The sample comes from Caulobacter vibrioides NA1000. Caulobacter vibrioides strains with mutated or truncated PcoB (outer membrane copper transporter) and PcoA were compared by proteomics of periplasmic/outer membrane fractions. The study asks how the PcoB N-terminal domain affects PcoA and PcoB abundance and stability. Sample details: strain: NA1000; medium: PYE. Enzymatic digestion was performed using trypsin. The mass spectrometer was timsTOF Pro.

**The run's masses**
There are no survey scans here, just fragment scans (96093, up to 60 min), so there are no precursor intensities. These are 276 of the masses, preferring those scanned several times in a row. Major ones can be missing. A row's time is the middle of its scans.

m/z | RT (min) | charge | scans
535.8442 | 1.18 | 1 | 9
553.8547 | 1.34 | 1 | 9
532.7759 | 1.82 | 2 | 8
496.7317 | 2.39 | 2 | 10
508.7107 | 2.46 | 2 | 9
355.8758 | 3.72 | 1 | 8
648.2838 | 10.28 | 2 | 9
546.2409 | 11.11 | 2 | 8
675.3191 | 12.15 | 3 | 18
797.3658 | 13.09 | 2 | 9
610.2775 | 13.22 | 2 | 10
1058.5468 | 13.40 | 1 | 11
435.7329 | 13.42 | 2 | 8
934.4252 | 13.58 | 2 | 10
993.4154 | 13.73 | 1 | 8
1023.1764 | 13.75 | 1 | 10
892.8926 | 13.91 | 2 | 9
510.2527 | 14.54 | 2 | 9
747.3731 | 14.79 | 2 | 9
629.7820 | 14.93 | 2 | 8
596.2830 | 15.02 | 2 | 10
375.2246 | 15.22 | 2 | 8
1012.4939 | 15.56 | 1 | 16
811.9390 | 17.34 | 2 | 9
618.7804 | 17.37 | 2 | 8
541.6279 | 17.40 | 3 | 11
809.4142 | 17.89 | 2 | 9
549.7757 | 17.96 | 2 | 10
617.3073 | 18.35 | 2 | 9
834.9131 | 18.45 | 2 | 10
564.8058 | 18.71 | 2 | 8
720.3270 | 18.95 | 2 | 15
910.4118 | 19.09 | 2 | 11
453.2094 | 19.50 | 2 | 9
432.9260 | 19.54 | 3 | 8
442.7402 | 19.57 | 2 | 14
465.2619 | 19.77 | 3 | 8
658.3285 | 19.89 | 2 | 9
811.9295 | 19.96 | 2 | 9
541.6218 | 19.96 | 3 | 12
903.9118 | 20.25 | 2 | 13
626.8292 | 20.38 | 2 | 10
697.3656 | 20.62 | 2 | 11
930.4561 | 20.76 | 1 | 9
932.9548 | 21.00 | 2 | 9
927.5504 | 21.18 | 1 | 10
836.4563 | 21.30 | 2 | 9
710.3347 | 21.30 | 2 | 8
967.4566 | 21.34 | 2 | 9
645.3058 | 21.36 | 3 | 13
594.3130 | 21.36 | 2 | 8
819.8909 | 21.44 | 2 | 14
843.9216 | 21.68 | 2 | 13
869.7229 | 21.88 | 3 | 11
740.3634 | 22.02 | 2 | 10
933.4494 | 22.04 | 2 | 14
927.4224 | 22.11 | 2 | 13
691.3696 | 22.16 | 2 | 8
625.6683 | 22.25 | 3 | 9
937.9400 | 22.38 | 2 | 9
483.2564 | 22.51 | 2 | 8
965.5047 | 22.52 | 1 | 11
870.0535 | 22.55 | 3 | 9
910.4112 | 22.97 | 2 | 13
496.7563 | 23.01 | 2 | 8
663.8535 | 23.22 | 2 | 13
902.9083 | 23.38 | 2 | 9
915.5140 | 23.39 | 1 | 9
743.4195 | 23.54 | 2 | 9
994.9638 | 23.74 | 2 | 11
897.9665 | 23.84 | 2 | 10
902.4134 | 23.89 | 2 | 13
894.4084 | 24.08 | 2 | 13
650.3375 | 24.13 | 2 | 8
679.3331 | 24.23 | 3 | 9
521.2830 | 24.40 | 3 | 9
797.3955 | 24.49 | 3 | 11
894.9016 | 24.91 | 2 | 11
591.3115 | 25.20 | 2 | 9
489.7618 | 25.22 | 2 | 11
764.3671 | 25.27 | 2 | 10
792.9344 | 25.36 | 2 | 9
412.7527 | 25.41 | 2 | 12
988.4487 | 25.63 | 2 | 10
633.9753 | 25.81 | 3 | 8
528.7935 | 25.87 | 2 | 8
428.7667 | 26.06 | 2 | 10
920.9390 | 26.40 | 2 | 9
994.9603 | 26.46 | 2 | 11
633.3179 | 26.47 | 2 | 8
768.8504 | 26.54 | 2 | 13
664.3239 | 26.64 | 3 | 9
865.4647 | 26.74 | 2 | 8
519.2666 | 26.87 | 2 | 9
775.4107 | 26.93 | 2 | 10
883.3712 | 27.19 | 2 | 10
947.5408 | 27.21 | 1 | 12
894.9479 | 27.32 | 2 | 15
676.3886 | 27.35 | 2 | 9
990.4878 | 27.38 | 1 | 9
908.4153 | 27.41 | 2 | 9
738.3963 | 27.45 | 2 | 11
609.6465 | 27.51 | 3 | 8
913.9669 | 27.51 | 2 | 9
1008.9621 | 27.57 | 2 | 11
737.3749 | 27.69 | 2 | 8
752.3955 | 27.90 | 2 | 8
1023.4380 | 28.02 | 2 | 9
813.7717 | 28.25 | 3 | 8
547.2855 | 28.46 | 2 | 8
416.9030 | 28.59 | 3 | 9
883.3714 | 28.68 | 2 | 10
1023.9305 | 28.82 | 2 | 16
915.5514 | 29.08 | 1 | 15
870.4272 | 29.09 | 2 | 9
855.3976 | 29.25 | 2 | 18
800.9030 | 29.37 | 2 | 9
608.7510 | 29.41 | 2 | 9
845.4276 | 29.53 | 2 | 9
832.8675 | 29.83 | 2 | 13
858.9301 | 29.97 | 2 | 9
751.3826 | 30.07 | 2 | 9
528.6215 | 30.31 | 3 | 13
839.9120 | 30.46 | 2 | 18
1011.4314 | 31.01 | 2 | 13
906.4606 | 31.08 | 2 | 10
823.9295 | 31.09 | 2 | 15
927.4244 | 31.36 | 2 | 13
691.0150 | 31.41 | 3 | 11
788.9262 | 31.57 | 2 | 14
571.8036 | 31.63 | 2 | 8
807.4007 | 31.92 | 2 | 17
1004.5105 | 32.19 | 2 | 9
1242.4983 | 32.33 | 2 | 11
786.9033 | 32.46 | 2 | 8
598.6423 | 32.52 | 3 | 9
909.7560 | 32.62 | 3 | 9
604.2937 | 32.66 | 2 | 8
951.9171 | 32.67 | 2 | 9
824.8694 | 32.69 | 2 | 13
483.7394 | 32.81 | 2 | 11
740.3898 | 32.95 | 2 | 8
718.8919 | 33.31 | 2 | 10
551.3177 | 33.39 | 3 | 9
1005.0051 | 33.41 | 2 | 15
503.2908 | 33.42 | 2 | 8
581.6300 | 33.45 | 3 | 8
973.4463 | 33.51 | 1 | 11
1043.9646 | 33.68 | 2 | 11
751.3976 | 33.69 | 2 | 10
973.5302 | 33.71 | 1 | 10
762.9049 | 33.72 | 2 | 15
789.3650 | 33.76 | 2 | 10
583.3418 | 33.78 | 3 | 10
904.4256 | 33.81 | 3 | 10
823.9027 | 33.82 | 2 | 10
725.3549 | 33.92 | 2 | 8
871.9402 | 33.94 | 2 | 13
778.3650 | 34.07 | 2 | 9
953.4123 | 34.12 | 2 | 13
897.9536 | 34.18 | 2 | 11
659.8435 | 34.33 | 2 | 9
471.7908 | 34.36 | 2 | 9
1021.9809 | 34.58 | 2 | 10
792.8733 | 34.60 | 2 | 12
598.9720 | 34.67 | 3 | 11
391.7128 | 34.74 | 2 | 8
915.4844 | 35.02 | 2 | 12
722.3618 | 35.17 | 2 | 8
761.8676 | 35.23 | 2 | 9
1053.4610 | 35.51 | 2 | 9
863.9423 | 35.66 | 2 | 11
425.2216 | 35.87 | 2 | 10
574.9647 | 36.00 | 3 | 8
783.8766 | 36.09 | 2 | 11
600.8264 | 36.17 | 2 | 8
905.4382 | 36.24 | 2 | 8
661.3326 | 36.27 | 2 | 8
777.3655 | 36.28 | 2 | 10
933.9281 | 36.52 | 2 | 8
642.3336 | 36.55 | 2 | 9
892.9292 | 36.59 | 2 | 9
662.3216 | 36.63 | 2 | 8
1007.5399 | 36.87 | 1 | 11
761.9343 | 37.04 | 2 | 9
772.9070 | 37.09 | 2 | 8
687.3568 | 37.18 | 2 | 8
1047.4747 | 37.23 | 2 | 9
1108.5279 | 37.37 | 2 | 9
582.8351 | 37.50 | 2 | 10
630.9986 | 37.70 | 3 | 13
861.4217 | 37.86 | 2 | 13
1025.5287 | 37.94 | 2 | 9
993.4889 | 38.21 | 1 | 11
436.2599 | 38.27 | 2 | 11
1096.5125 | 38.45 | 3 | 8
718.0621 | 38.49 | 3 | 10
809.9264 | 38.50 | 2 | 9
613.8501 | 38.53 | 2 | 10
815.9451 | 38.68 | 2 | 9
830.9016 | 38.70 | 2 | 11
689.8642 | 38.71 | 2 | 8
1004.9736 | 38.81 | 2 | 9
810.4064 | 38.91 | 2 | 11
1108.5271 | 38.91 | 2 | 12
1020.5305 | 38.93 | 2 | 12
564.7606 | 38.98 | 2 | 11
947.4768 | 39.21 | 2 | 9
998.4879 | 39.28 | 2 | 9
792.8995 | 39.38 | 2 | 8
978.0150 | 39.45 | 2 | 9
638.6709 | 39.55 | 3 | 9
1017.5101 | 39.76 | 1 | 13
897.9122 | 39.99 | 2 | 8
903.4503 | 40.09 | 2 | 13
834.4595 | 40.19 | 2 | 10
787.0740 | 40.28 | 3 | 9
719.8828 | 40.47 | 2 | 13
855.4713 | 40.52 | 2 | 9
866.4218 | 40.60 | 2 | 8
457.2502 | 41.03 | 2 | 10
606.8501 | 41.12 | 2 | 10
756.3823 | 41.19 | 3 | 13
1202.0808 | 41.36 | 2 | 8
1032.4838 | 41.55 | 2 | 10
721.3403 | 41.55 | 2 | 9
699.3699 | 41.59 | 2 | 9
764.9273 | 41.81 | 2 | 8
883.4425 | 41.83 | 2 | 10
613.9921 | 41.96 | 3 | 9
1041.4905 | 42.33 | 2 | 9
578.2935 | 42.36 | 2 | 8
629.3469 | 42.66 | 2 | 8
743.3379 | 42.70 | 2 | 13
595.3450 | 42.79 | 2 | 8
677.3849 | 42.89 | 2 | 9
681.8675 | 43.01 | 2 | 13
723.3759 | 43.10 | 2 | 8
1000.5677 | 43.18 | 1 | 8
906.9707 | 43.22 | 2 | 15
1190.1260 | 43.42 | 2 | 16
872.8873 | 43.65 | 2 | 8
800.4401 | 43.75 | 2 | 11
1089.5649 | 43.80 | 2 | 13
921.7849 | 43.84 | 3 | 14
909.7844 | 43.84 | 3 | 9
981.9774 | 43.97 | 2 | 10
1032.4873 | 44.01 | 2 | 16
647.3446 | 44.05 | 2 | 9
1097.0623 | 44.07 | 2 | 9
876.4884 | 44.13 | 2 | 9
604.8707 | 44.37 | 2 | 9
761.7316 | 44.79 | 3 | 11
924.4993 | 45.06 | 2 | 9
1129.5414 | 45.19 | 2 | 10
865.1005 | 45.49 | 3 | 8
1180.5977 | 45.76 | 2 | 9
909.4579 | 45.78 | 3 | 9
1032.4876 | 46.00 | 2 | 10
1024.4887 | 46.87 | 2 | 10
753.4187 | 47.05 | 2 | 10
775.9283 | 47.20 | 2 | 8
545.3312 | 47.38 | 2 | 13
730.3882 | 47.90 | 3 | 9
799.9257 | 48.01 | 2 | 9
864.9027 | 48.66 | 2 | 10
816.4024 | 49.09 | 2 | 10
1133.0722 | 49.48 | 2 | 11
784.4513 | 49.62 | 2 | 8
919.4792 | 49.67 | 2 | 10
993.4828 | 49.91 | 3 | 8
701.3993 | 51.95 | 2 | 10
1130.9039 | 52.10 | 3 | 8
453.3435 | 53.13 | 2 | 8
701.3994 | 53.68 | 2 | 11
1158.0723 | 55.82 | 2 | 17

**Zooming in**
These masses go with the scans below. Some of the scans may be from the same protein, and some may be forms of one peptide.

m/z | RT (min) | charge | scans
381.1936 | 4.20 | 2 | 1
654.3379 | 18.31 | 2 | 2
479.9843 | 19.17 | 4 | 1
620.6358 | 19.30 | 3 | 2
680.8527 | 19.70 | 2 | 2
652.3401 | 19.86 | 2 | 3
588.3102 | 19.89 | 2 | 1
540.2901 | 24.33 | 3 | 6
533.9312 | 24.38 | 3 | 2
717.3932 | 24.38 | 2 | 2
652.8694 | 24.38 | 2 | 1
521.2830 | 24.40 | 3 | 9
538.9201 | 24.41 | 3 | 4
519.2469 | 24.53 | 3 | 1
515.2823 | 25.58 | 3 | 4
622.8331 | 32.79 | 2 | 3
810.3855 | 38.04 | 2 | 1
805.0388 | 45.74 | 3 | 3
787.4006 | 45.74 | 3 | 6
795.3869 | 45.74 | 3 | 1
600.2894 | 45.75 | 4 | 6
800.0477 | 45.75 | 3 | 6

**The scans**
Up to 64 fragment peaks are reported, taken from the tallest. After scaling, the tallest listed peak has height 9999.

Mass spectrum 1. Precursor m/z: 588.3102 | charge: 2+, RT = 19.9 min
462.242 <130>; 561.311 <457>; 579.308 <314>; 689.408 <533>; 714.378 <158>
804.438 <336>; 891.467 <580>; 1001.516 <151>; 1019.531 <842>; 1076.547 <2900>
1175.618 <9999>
Assignments:
| m/z | ion |
|---|---|
| 462.24 | y3 |
| 561.31 | y4 |
| 689.41 | y5 |
| 804.44 | y6 |
| 891.47 | y7 |
| 1019.53 | y9 |
| 1076.55 | y10 |
| 714.38 | b8 |
| 1001.52 | b10 |
| 579.31 | precursor-H2O++ |
| 1175.62 | precursor |
Assignment: VGGASDKVTWR
Confidence in the match: high, 99%
From: Vitamin B12 receptor (CCNA_01826, A0A0H3C7I0)

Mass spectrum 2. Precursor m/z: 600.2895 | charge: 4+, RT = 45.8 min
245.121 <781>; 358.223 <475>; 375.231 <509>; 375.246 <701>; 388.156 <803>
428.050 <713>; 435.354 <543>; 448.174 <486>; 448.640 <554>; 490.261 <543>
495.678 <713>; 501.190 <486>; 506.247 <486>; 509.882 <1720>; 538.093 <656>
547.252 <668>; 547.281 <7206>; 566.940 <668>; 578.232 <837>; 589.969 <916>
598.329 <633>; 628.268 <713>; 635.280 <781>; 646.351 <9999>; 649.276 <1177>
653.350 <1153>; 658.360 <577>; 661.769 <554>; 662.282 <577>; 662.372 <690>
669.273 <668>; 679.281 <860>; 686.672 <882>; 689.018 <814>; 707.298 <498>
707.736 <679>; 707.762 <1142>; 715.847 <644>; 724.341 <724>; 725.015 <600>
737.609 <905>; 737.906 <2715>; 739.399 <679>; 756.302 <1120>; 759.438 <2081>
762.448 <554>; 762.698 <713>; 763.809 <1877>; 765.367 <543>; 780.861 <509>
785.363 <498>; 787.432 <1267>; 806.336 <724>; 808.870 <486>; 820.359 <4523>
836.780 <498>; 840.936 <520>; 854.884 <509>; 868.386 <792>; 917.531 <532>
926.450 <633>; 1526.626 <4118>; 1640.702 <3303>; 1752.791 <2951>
Assignments:
| m/z | ion |
|---|---|
| 375.23 | y3 |
| 490.26 | y4 |
| 547.28 | y5 |
| 646.35 | y6 |
| 759.44 | y7 |
| 1526.63 | b15 |
| 1752.79 | b17 |
| 245.12 | y2-NH3 |
Assignment: LNDPSSIQGGFNSGNLLVGDISR with a potassium ion in place of a proton (+37.956 Da); the site is not settled
Confidence in the match: low, 40%
From: Vitamin B12 receptor (CCNA_01826, A0A0H3C7I0), if the peptide is right

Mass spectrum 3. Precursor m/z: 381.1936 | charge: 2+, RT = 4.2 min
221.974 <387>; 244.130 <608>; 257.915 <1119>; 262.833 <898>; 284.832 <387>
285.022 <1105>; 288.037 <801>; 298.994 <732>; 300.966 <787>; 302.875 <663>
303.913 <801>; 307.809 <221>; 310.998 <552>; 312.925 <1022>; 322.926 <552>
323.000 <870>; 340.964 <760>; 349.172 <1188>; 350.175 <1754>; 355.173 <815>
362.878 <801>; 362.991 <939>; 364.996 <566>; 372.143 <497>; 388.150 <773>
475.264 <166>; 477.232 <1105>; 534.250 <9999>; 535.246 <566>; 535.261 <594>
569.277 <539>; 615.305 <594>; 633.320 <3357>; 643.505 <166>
Assignments:
| m/z | ion |
|---|---|
| 349.17 | y3 |
| 477.23 | y5 |
| 534.25 | y6 |
| 633.32 | y7 |
| 244.13 | y2-H2O |
| 615.31 | y7-H2O |
Assignment: GAVGGASDK
Confidence in the match: high, 99%
From: Vitamin B12 receptor (CCNA_01826, A0A0H3C7I0)

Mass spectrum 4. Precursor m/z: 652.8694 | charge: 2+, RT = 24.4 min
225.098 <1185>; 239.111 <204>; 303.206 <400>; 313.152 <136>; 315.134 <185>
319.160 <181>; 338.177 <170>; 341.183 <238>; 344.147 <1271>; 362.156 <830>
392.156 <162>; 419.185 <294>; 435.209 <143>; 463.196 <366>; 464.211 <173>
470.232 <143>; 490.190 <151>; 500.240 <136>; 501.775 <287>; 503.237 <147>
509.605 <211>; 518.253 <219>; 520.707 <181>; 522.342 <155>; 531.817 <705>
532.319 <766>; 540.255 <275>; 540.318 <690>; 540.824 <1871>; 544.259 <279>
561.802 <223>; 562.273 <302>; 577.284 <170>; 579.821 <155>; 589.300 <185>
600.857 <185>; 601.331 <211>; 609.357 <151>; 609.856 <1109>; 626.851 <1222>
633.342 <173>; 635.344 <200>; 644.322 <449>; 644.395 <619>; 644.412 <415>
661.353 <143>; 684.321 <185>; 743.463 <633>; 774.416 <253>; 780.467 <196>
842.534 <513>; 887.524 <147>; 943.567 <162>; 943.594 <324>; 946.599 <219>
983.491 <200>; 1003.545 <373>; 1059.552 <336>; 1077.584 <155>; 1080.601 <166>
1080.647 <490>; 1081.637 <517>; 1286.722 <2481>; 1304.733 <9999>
Assignments:
| m/z | ion |
|---|---|
| 303.21 | y3 |
| 644.40 | y6 |
| 743.46 | y7 |
| 842.53 | y8 |
| 943.59 | y9 |
| 1080.65 | y10 |
| 540.82 | y10++ |
| 609.36 | y11++ |
| 225.10 | b2 |
| 362.16 | b3 |
| 463.20 | b4 |
| 562.27 | b5 |
| 661.35 | b6 |
| 774.42 | b7 |
| 887.52 | b8 |
| 501.78 | b9++ |
| 1059.55 | b10 |
| 579.82 | b11++ |
| 531.82 | y10-H2O++ |
| 532.32 | y10-NH3++ |
| 344.15 | b3-H2O |
| 544.26 | b5-H2O |
| 435.21 | a4 |
| 633.34 | a6 |
| 1304.73 | precursor |
Assignment: SHHTVVLIDGVK
Confidence in the match: high, 99%
From: Vitamin B12 receptor (CCNA_01826, A0A0H3C7I0)

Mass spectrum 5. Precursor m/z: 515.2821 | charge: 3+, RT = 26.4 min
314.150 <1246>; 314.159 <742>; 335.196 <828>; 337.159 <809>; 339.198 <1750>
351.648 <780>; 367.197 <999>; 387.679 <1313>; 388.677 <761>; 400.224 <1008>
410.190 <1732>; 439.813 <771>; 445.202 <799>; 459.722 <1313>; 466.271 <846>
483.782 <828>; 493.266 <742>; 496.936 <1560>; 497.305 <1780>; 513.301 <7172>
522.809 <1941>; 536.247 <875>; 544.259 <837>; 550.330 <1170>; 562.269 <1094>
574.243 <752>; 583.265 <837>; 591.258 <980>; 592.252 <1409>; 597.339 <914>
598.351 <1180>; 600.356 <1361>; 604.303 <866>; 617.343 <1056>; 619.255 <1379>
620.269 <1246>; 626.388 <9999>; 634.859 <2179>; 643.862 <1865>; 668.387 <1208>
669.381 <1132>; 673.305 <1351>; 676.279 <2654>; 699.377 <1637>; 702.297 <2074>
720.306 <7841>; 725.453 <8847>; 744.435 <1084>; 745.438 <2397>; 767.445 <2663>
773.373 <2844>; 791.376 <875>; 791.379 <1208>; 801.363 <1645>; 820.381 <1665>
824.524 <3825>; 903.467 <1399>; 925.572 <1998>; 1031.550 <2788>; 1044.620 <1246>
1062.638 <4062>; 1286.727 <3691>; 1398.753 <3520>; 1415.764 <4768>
Assignments:
| m/z | ion |
|---|---|
| 400.22 | y4 |
| 513.30 | y5 |
| 626.39 | y6 |
| 725.45 | y7 |
| 824.52 | y8 |
| 925.57 | y9 |
| 1062.64 | y10 |
| 600.36 | y11++ |
| 1286.73 | y12 |
| 643.86 | y12++ |
| 1415.76 | y13 |
| 619.26 | b6 |
| 720.31 | b7 |
| 410.19 | b8++ |
| 459.72 | b9++ |
| 1044.62 | y10-H2O |
| 522.81 | y10-H2O++ |
| 634.86 | y12-H2O++ |
| 1398.75 | y13-NH3 |
| 699.38 | y13-H2O++ |
| 702.30 | b7-H2O |
| 351.65 | b7-H2O++ |
| 801.36 | b8-H2O |
| 367.20 | internal ID(-h2o)GV |
Assignment: GAESHHTVVLID(-h2o)GVK
Confidence in the match: fairly high, 85%
From: Vitamin B12 receptor (CCNA_01826, A0A0H3C7I0)

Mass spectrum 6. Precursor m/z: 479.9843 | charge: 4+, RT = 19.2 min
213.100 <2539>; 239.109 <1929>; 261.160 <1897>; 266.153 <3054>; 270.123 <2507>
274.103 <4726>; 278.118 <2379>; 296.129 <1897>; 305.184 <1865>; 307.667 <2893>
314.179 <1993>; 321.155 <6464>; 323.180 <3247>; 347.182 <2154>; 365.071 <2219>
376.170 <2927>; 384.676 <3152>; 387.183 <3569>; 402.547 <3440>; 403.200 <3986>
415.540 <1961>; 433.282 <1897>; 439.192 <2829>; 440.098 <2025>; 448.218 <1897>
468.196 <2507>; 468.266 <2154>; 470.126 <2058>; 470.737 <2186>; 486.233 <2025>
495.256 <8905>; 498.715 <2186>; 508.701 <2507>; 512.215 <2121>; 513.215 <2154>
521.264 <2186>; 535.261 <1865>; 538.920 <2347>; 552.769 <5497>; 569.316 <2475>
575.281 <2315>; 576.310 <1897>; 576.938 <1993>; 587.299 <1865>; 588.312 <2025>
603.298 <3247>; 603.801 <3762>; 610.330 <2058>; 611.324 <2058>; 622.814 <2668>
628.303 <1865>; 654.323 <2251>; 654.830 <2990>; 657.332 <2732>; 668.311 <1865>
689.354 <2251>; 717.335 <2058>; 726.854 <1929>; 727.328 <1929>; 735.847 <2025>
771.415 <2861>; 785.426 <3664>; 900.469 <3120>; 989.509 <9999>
Assignments:
| m/z | ion |
|---|---|
| 305.18 | y3 |
| 433.28 | y4 |
| 314.18 | y5++ |
| 785.43 | y7 |
| 989.51 | y9 |
| 495.26 | y9++ |
| 552.77 | y10++ |
| 603.30 | y11++ |
| 448.22 | b5 |
| 610.33 | y5-NH3 |
| 726.85 | y13-NH3++ |
| 274.10 | internal TDG |
| 603.80 | y11++ M+1 |
Assignment: VAGGYYTTDGFSAH(cam)KTGK
Confidence in the match: very low, 30%
Alternatives: VAGGYYTTDGFSAHK(cam)TGK, very low, 10%
These differ only in where the modification sits.
From: Vitamin B12 receptor (CCNA_01826, A0A0H3C7I0), if the peptide is right

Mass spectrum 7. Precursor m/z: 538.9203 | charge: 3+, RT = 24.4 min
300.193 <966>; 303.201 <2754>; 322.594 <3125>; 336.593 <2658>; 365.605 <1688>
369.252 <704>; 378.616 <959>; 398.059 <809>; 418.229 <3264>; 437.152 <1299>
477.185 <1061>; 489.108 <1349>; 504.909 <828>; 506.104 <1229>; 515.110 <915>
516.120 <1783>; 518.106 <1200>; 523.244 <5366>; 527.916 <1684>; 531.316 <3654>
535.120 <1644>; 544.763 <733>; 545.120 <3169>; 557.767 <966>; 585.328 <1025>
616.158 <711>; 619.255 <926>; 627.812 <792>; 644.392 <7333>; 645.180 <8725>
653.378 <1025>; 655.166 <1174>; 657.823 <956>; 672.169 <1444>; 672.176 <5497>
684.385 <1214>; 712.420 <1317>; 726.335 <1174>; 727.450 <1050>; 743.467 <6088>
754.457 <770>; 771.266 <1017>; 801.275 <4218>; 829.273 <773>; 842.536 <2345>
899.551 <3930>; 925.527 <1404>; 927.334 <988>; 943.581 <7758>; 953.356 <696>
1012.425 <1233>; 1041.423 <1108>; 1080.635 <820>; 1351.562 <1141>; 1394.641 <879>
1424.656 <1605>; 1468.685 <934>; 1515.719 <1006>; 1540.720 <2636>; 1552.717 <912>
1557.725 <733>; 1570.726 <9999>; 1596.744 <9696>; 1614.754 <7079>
Against scan 4, the neutral mass is about 310.01 Da heavier. The peaks in common include scan 4's y3, y6, y7, y8, y9 and y10. Moved by the same mass: that scan's b2 to 535.12 (b5 here), b3 to 672.17 (b6 here).
Assignments:
| m/z | ion |
|---|---|
| 303.20 | y3 |
| 418.23 | y4 |
| 531.32 | y5 |
| 644.39 | y6 |
| 743.47 | y7 |
| 842.54 | y8 |
| 943.58 | y9 |
| 1080.64 | y10 |
| 1557.73 | y14 |
| 398.06 | b4 |
| 535.12 | b5 |
| 672.17 | b6 |
| 336.59 | b6++ |
| 1468.69 | y13-H2O |
| 1540.72 | y14-NH3 |
| 953.36 | b9-H2O |
| 477.19 | b9-H2O++ |
| 1351.56 | b13-H2O |
| 1614.75 | precursor |
| 300.19 | internal TVV |
Assignment: GAESHHTVVLIDGVK, carrying an iron(III) ion in place of three protons (+52.911 Da) at an undetermined site
Confidence in the match: fairly high, 90%
From: Vitamin B12 receptor (CCNA_01826, A0A0H3C7I0)

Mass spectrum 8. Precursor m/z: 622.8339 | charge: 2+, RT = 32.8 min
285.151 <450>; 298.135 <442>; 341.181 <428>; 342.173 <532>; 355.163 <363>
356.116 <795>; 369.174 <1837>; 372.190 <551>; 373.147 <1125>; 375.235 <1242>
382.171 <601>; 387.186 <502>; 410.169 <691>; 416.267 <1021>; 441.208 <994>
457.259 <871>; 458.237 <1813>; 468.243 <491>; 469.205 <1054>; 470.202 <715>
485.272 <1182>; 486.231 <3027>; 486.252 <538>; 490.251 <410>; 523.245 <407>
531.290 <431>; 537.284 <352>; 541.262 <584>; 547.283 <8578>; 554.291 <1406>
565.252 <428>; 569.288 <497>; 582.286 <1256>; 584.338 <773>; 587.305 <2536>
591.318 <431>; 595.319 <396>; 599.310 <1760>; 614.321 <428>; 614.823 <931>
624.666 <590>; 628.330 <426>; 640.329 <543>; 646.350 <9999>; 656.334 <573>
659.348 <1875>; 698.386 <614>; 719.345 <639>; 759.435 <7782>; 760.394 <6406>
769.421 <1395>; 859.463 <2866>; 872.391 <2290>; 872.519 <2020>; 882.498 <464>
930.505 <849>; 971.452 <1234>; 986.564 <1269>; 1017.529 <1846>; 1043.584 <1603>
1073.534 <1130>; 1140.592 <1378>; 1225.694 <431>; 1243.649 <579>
Assignments:
| m/z | ion |
|---|---|
| 375.24 | y3 |
| 547.28 | y5 |
| 646.35 | y6 |
| 759.44 | y7 |
| 872.52 | y8 |
| 986.56 | y9 |
| 1043.58 | y10 |
| 373.15 | b4 |
| 486.23 | b5 |
| 599.31 | b6 |
| 698.39 | b7 |
| 485.27 | y9-NH3++ |
| 469.21 | b5-NH3 |
| 582.29 | b6-NH3 |
| 458.24 | a5 |
| 614.32 | precursor-NH3++ |
| 372.19 | internal SGNL |
Assignment: NSGNLLVGDISR
Confidence in the match: high, 99%
From: Vitamin B12 receptor (CCNA_01826, A0A0H3C7I0)

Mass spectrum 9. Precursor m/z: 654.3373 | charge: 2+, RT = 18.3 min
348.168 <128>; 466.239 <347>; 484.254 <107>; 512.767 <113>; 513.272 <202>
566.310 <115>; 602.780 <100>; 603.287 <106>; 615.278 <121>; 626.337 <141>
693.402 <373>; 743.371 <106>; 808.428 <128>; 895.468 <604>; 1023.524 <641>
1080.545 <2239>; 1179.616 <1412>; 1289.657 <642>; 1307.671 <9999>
Relative to scan 3, this peptide measures about 546.29 Da heavier. Shifted by that mass: scan 3's y3 to 895.47 (y7 here), y5 to 1023.52 (y9 here), y6 to 1080.55 (y10 here), y7 to 1179.62 (y11 here).
Assignments:
| m/z | ion |
|---|---|
| 466.24 | y3 |
| 693.40 | y5 |
| 808.43 | y6 |
| 895.47 | y7 |
| 1023.52 | y9 |
| 1080.55 | y10 |
| 1179.62 | y11 |
| 615.28 | b8 |
| 743.37 | b9 |
| 348.17 | y2-NH3 |
| 1307.67 | precursor |
Assignment: GAVGGASDKVTW(kyn)R
Confidence in the match: fairly high, 85%
From: Vitamin B12 receptor (CCNA_01826, A0A0H3C7I0)

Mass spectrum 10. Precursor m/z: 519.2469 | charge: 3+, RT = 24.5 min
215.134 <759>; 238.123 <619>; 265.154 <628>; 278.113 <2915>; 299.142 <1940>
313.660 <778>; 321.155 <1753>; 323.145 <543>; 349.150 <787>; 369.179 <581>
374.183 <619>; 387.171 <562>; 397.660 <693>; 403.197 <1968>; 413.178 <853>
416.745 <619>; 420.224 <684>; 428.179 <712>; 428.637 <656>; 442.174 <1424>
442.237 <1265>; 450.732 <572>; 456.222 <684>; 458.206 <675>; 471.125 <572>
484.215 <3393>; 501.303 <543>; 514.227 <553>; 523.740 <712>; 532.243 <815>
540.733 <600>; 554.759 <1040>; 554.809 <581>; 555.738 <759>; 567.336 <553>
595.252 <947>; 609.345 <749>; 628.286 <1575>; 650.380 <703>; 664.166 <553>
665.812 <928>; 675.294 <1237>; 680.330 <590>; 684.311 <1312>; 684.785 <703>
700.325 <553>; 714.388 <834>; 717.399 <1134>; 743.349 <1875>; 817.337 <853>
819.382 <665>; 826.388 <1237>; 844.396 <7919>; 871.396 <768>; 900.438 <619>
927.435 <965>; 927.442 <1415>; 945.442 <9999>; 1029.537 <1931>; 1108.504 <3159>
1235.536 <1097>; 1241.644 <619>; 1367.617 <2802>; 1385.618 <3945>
Assignments:
| m/z | ion |
|---|---|
| 442.24 | y4 |
| 743.35 | y7 |
| 844.40 | y8 |
| 945.44 | y9 |
| 1108.50 | y10 |
| 554.76 | y10++ |
| 1385.62 | y13 |
| 826.39 | y8-H2O |
| 927.44 | y9-H2O |
| 1367.62 | y13-H2O |
| 684.31 | y13-H2O++ |
| 684.79 | y13-NH3++ |
| 278.11 | internal GGY |
| 349.15 | internal AGGY |
| 428.18 | internal YYT |
Assignment: VAGGYYTTD(-h2o)GFSAHK
Confidence in the match: very low, 35%
From: Vitamin B12 receptor (CCNA_01826, A0A0H3C7I0), if the peptide is right

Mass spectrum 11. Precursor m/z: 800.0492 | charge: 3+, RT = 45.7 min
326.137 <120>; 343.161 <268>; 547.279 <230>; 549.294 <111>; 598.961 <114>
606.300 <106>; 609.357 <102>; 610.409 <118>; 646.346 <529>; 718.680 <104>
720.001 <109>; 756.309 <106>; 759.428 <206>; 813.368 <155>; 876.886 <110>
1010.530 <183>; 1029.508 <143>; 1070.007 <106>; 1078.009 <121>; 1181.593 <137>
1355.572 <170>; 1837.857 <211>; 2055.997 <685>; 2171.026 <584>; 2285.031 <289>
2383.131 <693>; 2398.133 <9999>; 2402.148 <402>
Assignments: none
Assignment: no reliable match

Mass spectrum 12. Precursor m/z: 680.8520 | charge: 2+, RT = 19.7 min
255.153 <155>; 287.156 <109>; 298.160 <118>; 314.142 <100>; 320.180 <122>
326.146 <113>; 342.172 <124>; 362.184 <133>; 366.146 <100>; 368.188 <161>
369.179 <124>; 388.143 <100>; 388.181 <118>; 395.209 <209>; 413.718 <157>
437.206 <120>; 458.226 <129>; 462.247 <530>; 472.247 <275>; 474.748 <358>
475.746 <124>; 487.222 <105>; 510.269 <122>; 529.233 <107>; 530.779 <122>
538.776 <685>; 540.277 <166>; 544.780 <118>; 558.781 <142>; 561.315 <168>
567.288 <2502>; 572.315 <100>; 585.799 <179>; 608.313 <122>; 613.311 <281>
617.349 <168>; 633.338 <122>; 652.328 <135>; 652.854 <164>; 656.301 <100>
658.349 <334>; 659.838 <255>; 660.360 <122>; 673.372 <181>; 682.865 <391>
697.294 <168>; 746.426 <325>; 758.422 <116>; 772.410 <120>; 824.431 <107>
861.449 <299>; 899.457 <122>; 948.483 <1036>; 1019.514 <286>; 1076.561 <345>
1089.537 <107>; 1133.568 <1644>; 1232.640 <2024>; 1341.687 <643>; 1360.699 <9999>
Compared with scan 9, the neutral mass is about 53.03 Da heavier. Moved by the same mass: that scan's y5 to 746.43, y6 to 861.45, y7 to 948.48, y9 to 1076.56, y10 to 1133.57.
Assignments:
| m/z | ion |
|---|---|
| 462.25 | y3 |
| 561.32 | y4 |
| 746.43 | y5 |
| 861.45 | y6 |
| 948.48 | y7 |
| 474.75 | y7++ |
| 1019.51 | y8 |
| 510.27 | y8++ |
| 1076.56 | y9 |
| 538.78 | y9++ |
| 1133.57 | y10 |
| 567.29 | y10++ |
| 1232.64 | y11 |
| 342.17 | b5 |
| 899.46 | b10 |
| 558.78 | y10-NH3++ |
| 608.31 | y11-NH3++ |
| 395.21 | b6-H2O |
| 1360.70 | precursor |
| 388.18 | internal SDK(cam) |
| 572.32 | internal K(cam)VTW |
Assignment: GAVGGASDK(cam)VTWR
Confidence in the match: medium, 75%
From: Vitamin B12 receptor (CCNA_01826, A0A0H3C7I0), if the peptide is right

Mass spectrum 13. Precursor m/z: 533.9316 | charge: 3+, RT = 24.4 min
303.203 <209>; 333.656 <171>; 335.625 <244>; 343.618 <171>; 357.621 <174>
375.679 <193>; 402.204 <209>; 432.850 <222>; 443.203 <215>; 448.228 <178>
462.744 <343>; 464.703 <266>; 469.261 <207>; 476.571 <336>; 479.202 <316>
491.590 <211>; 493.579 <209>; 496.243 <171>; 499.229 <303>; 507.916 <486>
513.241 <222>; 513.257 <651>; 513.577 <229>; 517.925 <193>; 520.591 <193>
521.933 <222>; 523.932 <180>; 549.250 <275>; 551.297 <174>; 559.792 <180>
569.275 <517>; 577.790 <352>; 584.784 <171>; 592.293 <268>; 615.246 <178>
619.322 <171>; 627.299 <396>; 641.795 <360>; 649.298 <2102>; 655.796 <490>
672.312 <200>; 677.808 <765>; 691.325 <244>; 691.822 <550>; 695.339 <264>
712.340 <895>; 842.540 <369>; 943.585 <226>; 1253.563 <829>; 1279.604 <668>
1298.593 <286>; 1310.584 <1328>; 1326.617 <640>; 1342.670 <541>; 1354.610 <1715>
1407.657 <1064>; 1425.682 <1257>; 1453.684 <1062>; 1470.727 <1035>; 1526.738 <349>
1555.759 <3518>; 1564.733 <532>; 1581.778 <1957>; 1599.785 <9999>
Assignments: none
Assignment: no peptide assigned

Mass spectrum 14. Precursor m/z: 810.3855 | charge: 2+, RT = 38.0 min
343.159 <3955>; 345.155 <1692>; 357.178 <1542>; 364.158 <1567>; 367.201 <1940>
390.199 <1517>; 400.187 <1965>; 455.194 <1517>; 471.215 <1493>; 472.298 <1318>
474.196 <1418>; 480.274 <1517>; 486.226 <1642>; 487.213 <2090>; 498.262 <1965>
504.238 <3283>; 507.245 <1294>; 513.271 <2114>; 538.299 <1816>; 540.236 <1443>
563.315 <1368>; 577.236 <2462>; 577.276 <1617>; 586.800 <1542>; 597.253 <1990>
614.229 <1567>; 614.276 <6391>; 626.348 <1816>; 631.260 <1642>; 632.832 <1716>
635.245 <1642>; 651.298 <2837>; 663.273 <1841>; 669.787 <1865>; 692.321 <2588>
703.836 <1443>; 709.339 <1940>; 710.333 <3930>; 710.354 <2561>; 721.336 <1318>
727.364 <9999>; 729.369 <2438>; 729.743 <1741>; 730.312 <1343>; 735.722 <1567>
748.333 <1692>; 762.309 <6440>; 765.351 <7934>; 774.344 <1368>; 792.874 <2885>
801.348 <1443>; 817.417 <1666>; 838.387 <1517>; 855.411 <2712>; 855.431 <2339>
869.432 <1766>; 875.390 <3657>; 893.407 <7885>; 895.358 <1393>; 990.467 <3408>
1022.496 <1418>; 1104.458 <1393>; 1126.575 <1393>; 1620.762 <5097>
Assignments:
| m/z | ion |
|---|---|
| 390.20 | y4 |
| 504.24 | y5 |
| 651.30 | y6 |
| 765.35 | y8 |
| 893.41 | y9 |
| 343.16 | b3 |
| 614.28 | b6 |
| 727.36 | b7 |
| 855.41 | b8 |
| 486.23 | y5-H2O |
| 487.21 | y5-NH3 |
| 748.33 | y8-NH3 |
| 875.39 | y9-H2O |
| 597.25 | b6-NH3 |
| 709.34 | b7-H2O |
| 710.33 | b7-NH3 |
| 838.39 | b8-NH3 |
Assignment: LNDPSSIQGGFNSGNL
Confidence in the match: fairly high, 90%
From: Vitamin B12 receptor (CCNA_01826, A0A0H3C7I0)

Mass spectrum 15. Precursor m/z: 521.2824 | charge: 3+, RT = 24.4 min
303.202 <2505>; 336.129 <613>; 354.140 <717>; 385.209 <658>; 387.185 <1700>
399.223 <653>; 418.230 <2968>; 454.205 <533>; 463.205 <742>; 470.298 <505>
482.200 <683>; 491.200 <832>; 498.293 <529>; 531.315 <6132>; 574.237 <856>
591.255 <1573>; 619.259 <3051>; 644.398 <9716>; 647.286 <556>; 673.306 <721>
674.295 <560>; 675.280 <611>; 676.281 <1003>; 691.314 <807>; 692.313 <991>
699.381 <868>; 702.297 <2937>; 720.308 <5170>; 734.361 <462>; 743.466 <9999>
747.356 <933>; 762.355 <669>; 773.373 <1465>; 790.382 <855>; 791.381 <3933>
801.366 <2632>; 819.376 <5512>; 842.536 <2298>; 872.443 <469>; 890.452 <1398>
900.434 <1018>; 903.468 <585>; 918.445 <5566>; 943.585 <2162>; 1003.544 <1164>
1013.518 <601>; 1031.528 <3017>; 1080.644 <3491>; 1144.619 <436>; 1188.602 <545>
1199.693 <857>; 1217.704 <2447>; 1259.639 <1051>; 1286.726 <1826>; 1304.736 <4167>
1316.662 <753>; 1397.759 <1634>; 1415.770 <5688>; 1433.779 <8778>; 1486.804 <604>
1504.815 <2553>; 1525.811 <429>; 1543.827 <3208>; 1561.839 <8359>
Against scan 5, the neutral mass is about 18.00 Da heavier. The peaks in common include that scan's b6 and b7. Moved by the same mass: scan 5's y4 to 418.23, y5 to 531.32, y6 to 644.40, y7 to 743.47, y8 to 842.54.
Assignments:
| m/z | ion |
|---|---|
| 303.20 | y3 |
| 418.23 | y4 |
| 531.32 | y5 |
| 644.40 | y6 |
| 743.47 | y7 |
| 842.54 | y8 |
| 943.59 | y9 |
| 1080.64 | y10 |
| 1217.70 | y11 |
| 1304.74 | y12 |
| 1433.78 | y13 |
| 1504.82 | y14 |
| 482.20 | b5 |
| 619.26 | b6 |
| 720.31 | b7 |
| 819.38 | b8 |
| 918.45 | b9 |
| 1031.53 | b10 |
| 1144.62 | b11 |
| 1259.64 | b12 |
| 1316.66 | b13 |
| 1199.69 | y11-H2O |
| 1286.73 | y12-H2O |
| 1415.77 | y13-H2O |
| 1486.80 | y14-H2O |
| 702.30 | b7-H2O |
| 801.37 | b8-H2O |
| 900.43 | b9-H2O |
| 1013.52 | b10-H2O |
| 454.21 | a5 |
| 692.31 | a7 |
| 791.38 | a8 |
| 890.45 | a9 |
| 1561.84 | precursor |
| 336.13 | internal ESH-H2O |
| 354.14 | internal ESH |
| 385.21 | internal IDGV |
| 399.22 | internal LIDG |
| 463.21 | internal SHHT |
| 491.20 | internal ESHH |
Assignment: GAESHHTVVLIDGVK
Confidence in the match: high, 99%
From: Vitamin B12 receptor (CCNA_01826, A0A0H3C7I0)

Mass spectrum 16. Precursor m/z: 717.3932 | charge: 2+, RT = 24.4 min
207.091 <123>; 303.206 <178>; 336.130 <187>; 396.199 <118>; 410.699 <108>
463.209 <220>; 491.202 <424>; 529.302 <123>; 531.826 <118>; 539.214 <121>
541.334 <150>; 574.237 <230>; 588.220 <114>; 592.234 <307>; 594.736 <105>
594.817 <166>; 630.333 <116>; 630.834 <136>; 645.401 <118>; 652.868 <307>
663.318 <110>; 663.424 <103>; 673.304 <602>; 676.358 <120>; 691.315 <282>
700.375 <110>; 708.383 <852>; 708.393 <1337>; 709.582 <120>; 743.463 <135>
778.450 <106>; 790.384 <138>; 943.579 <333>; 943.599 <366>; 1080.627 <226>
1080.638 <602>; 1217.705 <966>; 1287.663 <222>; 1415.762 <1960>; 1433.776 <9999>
Compared with scan 15, this peptide measures about 128.05 Da lighter. The peaks in common include scan 15's y3, y7, y9, y10 and y11. Shifted by that mass: that scan's b6 to 491.20 (b4 here), b8 to 691.32 (b6 here), b9 to 790.38 (b7 here).
Assignments:
| m/z | ion |
|---|---|
| 303.21 | y3 |
| 743.46 | y7 |
| 943.58 | y9 |
| 1080.64 | y10 |
| 1217.71 | y11 |
| 652.87 | y12++ |
| 491.20 | b4 |
| 691.32 | b6 |
| 790.38 | b7 |
| 1287.66 | b12 |
| 531.83 | y10-H2O++ |
| 336.13 | b3-H2O |
| 574.24 | b5-H2O |
| 673.30 | b6-H2O |
| 663.32 | a6 |
| 708.38 | precursor-H2O++ |
| 1433.78 | precursor |
Assignment: ESHHTVVLIDGVK
Confidence in the match: high, 99%
From: Vitamin B12 receptor (CCNA_01826, A0A0H3C7I0)

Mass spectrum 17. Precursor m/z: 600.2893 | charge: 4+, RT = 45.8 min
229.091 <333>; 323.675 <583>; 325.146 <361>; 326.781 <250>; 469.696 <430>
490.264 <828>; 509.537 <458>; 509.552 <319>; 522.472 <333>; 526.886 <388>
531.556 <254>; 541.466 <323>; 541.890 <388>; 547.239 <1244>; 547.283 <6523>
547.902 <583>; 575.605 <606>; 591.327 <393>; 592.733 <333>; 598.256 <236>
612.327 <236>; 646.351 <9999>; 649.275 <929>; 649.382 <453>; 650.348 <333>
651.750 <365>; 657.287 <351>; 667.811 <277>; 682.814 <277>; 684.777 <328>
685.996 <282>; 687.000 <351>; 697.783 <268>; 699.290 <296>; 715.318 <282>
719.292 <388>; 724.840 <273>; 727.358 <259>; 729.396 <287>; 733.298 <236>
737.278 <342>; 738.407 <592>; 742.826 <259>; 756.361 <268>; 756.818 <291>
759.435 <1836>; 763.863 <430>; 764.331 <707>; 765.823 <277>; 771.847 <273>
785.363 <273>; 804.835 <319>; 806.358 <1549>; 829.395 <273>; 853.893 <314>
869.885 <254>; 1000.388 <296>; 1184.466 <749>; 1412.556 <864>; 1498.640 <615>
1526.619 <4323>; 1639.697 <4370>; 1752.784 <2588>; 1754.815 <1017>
Assignments:
| m/z | ion |
|---|---|
| 490.26 | y4 |
| 547.28 | y5 |
| 646.35 | y6 |
| 323.68 | y6++ |
| 759.44 | y7 |
| 1412.56 | b14 |
| 1526.62 | b15 |
| 1639.70 | b16 |
| 1752.78 | b17 |
Assignment: LNDPSSIQGGFNSGNLLVGDISR with a potassium ion in place of a proton (+37.956 Da); the site is not settled
Confidence in the match: low, 40%
From: Vitamin B12 receptor (CCNA_01826, A0A0H3C7I0), if the peptide is right

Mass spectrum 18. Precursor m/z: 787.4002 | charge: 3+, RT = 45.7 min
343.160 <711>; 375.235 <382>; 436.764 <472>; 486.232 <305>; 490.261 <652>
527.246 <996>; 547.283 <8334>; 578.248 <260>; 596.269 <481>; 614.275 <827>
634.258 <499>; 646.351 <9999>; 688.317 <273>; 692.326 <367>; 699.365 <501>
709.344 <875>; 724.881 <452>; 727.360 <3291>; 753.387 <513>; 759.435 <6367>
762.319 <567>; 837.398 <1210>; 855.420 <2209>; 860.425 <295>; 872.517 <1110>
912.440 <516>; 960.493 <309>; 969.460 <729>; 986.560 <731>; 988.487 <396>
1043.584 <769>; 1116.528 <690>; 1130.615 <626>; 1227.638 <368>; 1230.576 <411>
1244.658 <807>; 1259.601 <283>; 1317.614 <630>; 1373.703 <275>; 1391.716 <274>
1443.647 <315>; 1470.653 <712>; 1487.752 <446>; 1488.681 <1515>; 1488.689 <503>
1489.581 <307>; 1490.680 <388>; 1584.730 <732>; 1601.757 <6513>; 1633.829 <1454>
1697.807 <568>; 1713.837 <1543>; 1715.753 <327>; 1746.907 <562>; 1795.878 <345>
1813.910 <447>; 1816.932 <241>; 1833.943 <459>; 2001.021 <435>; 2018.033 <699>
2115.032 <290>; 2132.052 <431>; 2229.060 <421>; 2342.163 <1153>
Against scan 14, this peptide measures about 740.42 Da heavier. Shared peaks include that scan's b3, b6, b7 and b8. Shifted by that mass: scan 14's y4 to 1130.62 (y11 here), y5 to 1244.66 (y12 here), y6 to 1391.72 (y13 here), y9 to 1633.83 (y16 here).
Assignments:
| m/z | ion |
|---|---|
| 375.24 | y3 |
| 490.26 | y4 |
| 547.28 | y5 |
| 646.35 | y6 |
| 759.44 | y7 |
| 872.52 | y8 |
| 436.76 | y8++ |
| 986.56 | y9 |
| 1043.58 | y10 |
| 1130.62 | y11 |
| 1244.66 | y12 |
| 1391.72 | y13 |
| 724.88 | y14++ |
| 753.39 | y15++ |
| 1633.83 | y16 |
| 1746.91 | y17 |
| 1833.94 | y18 |
| 2018.03 | y20 |
| 343.16 | b3 |
| 527.25 | b5 |
| 614.28 | b6 |
| 727.36 | b7 |
| 855.42 | b8 |
| 912.44 | b9 |
| 969.46 | b10 |
| 1116.53 | b11 |
| 1230.58 | b12 |
| 1317.61 | b13 |
| 1488.68 | b15 |
| 1601.76 | b16 |
| 1813.91 | b18 |
| 1227.64 | y12-NH3 |
| 1373.70 | y13-H2O |
| 1487.75 | y15-H2O |
| 1816.93 | y18-NH3 |
| 2001.02 | y20-NH3 |
| 2115.03 | y21-H2O |
| 596.27 | b6-H2O |
| 709.34 | b7-H2O |
| 1470.65 | b15-H2O |
| 1584.73 | b16-NH3 |
| 1697.81 | b17-NH3 |
| 1795.88 | b18-H2O |
| 699.37 | a7 |
Assignment: LNDPSSIQGGFNSGNLLVGDISR
Confidence in the match: high, 99%
From: Vitamin B12 receptor (CCNA_01826, A0A0H3C7I0)

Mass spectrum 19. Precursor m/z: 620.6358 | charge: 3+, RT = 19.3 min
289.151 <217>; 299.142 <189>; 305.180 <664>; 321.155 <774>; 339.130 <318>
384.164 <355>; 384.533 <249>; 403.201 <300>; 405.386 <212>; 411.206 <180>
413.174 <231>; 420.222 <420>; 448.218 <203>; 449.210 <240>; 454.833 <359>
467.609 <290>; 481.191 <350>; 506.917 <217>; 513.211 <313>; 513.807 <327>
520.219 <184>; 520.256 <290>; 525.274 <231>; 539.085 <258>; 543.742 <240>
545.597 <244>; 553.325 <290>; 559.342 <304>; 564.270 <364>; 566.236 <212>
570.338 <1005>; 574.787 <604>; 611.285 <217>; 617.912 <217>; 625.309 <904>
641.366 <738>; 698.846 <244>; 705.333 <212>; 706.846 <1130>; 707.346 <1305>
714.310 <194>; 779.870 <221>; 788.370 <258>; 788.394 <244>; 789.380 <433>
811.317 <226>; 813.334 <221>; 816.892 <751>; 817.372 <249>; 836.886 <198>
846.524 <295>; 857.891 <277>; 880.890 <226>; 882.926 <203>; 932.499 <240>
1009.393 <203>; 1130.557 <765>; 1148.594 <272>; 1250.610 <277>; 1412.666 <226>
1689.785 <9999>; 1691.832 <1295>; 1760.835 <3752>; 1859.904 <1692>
Assignments:
| m/z | ion |
|---|---|
| 305.18 | y3 |
| 570.34 | y5 |
| 641.37 | y6 |
| 932.50 | y9 |
| 574.79 | y11++ |
| 625.31 | y12++ |
| 1412.67 | y13 |
| 706.85 | y13++ |
| 788.37 | y14++ |
| 816.89 | y15++ |
| 1689.79 | y16 |
| 1760.84 | y17 |
| 448.22 | b5 |
| 611.29 | b6 |
| 714.31 | b14++ |
| 1130.56 | y11-H2O |
| 779.87 | y14-NH3++ |
| 836.89 | y16-NH3++ |
| 420.22 | a5 |
| 481.19 | internal YTTD |
| 707.35 | y13++ M+1 |
Assignment: VAGGYYTTDGFSAHKTGK
Confidence in the match: high, 99%
From: Vitamin B12 receptor (CCNA_01826, A0A0H3C7I0)

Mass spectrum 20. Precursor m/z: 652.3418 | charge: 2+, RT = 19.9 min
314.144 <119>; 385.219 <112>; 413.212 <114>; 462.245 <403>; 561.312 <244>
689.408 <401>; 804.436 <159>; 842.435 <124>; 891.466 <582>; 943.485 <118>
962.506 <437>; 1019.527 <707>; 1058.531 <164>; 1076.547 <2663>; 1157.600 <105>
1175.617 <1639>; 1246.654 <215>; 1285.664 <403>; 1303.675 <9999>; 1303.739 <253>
Relative to scan 9, this peptide measures about 3.99 Da lighter. Moved by the same mass: that scan's y3 to 462.25, y5 to 689.41, y6 to 804.44, y7 to 891.47, y9 to 1019.53.
Assignments:
| m/z | ion |
|---|---|
| 462.25 | y3 |
| 561.31 | y4 |
| 689.41 | y5 |
| 804.44 | y6 |
| 891.47 | y7 |
| 962.51 | y8 |
| 1019.53 | y9 |
| 1076.55 | y10 |
| 1175.62 | y11 |
| 1246.65 | y12 |
| 413.21 | b6 |
| 842.44 | b10 |
| 943.49 | b11 |
| 1058.53 | y10-H2O |
| 1157.60 | y11-H2O |
| 385.22 | a6 |
| 1303.68 | precursor |
Assignment: GAVGGASDKVTWR
Confidence in the match: high, 99%
From: Vitamin B12 receptor (CCNA_01826, A0A0H3C7I0)

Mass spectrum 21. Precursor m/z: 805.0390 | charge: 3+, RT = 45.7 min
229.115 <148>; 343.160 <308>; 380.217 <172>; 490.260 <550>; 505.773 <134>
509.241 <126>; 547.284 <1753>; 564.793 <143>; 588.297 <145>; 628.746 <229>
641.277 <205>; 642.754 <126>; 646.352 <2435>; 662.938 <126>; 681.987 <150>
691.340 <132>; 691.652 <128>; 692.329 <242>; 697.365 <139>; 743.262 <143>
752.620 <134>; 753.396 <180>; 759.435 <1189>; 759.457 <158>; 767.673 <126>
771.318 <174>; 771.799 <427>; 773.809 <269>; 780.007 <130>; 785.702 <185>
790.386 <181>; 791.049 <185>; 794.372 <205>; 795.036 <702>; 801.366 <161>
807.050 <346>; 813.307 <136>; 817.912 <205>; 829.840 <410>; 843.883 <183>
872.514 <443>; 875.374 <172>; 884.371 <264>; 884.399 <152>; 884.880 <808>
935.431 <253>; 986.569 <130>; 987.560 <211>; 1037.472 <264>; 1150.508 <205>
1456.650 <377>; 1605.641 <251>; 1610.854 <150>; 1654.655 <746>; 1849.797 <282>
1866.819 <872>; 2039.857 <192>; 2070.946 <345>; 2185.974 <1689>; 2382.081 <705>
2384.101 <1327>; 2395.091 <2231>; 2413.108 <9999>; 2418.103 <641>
Assignments: none
Assignment: unknown

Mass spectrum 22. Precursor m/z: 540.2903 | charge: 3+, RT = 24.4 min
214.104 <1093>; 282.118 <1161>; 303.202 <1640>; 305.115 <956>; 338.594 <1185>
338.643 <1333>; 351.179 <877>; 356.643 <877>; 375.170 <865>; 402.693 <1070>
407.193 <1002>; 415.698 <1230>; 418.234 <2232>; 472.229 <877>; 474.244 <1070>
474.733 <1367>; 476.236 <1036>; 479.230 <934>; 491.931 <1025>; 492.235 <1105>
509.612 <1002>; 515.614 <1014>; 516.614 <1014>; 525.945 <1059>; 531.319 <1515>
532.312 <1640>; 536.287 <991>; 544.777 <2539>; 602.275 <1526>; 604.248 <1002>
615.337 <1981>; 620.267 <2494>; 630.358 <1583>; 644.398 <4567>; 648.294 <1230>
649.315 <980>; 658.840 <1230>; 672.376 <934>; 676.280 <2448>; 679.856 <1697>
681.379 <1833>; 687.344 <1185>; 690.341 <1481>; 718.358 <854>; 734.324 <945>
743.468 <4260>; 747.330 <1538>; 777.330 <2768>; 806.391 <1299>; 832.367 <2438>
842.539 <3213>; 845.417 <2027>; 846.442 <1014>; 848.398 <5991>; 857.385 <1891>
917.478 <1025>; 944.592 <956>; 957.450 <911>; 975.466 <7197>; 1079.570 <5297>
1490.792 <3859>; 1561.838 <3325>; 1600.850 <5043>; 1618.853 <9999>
Assignments:
| m/z | ion |
|---|---|
| 303.20 | y3 |
| 418.23 | y4 |
| 531.32 | y5 |
| 644.40 | y6 |
| 743.47 | y7 |
| 842.54 | y8 |
| 681.38 | y12++ |
| 1490.79 | y13 |
| 1561.84 | y14 |
| 676.28 | b6 |
| 338.64 | b6++ |
| 777.33 | b7 |
| 975.47 | b9 |
| 544.78 | b10++ |
| 658.84 | b12++ |
| 687.34 | b13++ |
| 672.38 | y12-H2O++ |
| 957.45 | b9-H2O |
| 479.23 | b9-H2O++ |
| 1618.85 | precursor |
Assignment: GAESHH(cam)TVVLIDGVK
Confidence in the match: very low, 35%
Alternatives: GAESH(cam)HTVVLIDGVK, very low, 35%
These differ only in where the modification sits.
From: Vitamin B12 receptor (CCNA_01826, A0A0H3C7I0), if the peptide is right

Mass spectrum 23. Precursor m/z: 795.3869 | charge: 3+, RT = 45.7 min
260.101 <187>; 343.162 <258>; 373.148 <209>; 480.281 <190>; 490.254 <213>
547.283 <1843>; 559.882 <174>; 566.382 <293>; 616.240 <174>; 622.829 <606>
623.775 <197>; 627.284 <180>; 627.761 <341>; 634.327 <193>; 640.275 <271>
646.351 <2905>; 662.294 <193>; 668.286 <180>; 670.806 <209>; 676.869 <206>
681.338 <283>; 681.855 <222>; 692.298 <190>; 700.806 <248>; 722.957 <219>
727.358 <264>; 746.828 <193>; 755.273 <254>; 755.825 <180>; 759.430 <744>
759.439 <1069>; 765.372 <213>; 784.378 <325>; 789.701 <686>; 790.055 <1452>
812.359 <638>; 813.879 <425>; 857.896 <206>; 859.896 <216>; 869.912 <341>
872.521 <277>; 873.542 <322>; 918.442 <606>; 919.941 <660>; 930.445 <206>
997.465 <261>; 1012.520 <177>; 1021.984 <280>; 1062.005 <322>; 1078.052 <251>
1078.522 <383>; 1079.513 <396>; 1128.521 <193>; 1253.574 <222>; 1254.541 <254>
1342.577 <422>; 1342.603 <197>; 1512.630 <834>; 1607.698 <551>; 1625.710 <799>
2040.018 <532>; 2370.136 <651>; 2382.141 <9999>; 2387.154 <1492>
Assignments: none
Assignment: unidentified

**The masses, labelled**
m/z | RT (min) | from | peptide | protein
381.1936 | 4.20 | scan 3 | GAVGGASDK | Vitamin B12 receptor (A0A0H3C7I0)
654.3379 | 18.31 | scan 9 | GAVGGASDKVTW(kyn)R | Vitamin B12 receptor (A0A0H3C7I0)
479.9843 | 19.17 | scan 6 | VAGGYYTTDGFSAH(cam)KTGK (only a guess) | Vitamin B12 receptor (A0A0H3C7I0), if the peptide is right
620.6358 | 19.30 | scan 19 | VAGGYYTTDGFSAHKTGK | Vitamin B12 receptor (A0A0H3C7I0)
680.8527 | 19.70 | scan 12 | GAVGGASDK(cam)VTWR (uncertain) | Vitamin B12 receptor (A0A0H3C7I0), if the peptide is right
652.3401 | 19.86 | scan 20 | GAVGGASDKVTWR | Vitamin B12 receptor (A0A0H3C7I0)
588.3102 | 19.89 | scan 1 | VGGASDKVTWR | Vitamin B12 receptor (A0A0H3C7I0)
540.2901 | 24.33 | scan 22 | GAESHH(cam)TVVLIDGVK (only a guess) | Vitamin B12 receptor (A0A0H3C7I0), if the peptide is right
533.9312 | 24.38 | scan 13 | unknown | -
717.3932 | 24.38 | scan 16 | ESHHTVVLIDGVK | Vitamin B12 receptor (A0A0H3C7I0)
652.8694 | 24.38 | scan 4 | SHHTVVLIDGVK | Vitamin B12 receptor (A0A0H3C7I0)
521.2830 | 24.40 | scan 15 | GAESHHTVVLIDGVK | Vitamin B12 receptor (A0A0H3C7I0)
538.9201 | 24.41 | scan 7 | GAESHHTVVLIDGVK and an iron(III) ion in place of three protons (+52.911 Da), position not fixed by the fragments | Vitamin B12 receptor (A0A0H3C7I0)
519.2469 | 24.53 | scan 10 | VAGGYYTTD(-h2o)GFSAHK (only a guess) | Vitamin B12 receptor (A0A0H3C7I0), if the peptide is right
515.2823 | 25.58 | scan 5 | GAESHHTVVLID(-h2o)GVK | Vitamin B12 receptor (A0A0H3C7I0)
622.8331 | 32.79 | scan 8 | NSGNLLVGDISR | Vitamin B12 receptor (A0A0H3C7I0)
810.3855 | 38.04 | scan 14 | LNDPSSIQGGFNSGNL | Vitamin B12 receptor (A0A0H3C7I0)
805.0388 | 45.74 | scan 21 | unknown | -
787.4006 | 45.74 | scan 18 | LNDPSSIQGGFNSGNLLVGDISR | Vitamin B12 receptor (A0A0H3C7I0)
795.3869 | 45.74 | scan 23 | unknown | -
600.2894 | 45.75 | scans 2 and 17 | LNDPSSIQGGFNSGNLLVGDISR with a potassium ion in place of a proton (+37.956 Da); the site is not settled (only a guess) | Vitamin B12 receptor (A0A0H3C7I0), if the peptide is right
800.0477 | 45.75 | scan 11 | unknown | -

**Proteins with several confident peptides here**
- Scans 1, 3, 4, 5, 7, 8, 9, 14, 15, 16, 18, 19 and 20: 10 peptides of Vitamin B12 receptor (CCNA_01826, A0A0H3C7I0). These scans cover residues 106-143 and 193-223 of its 650 residues. Scans 2, 6, 10, 12, 17 and 22 may belong here too.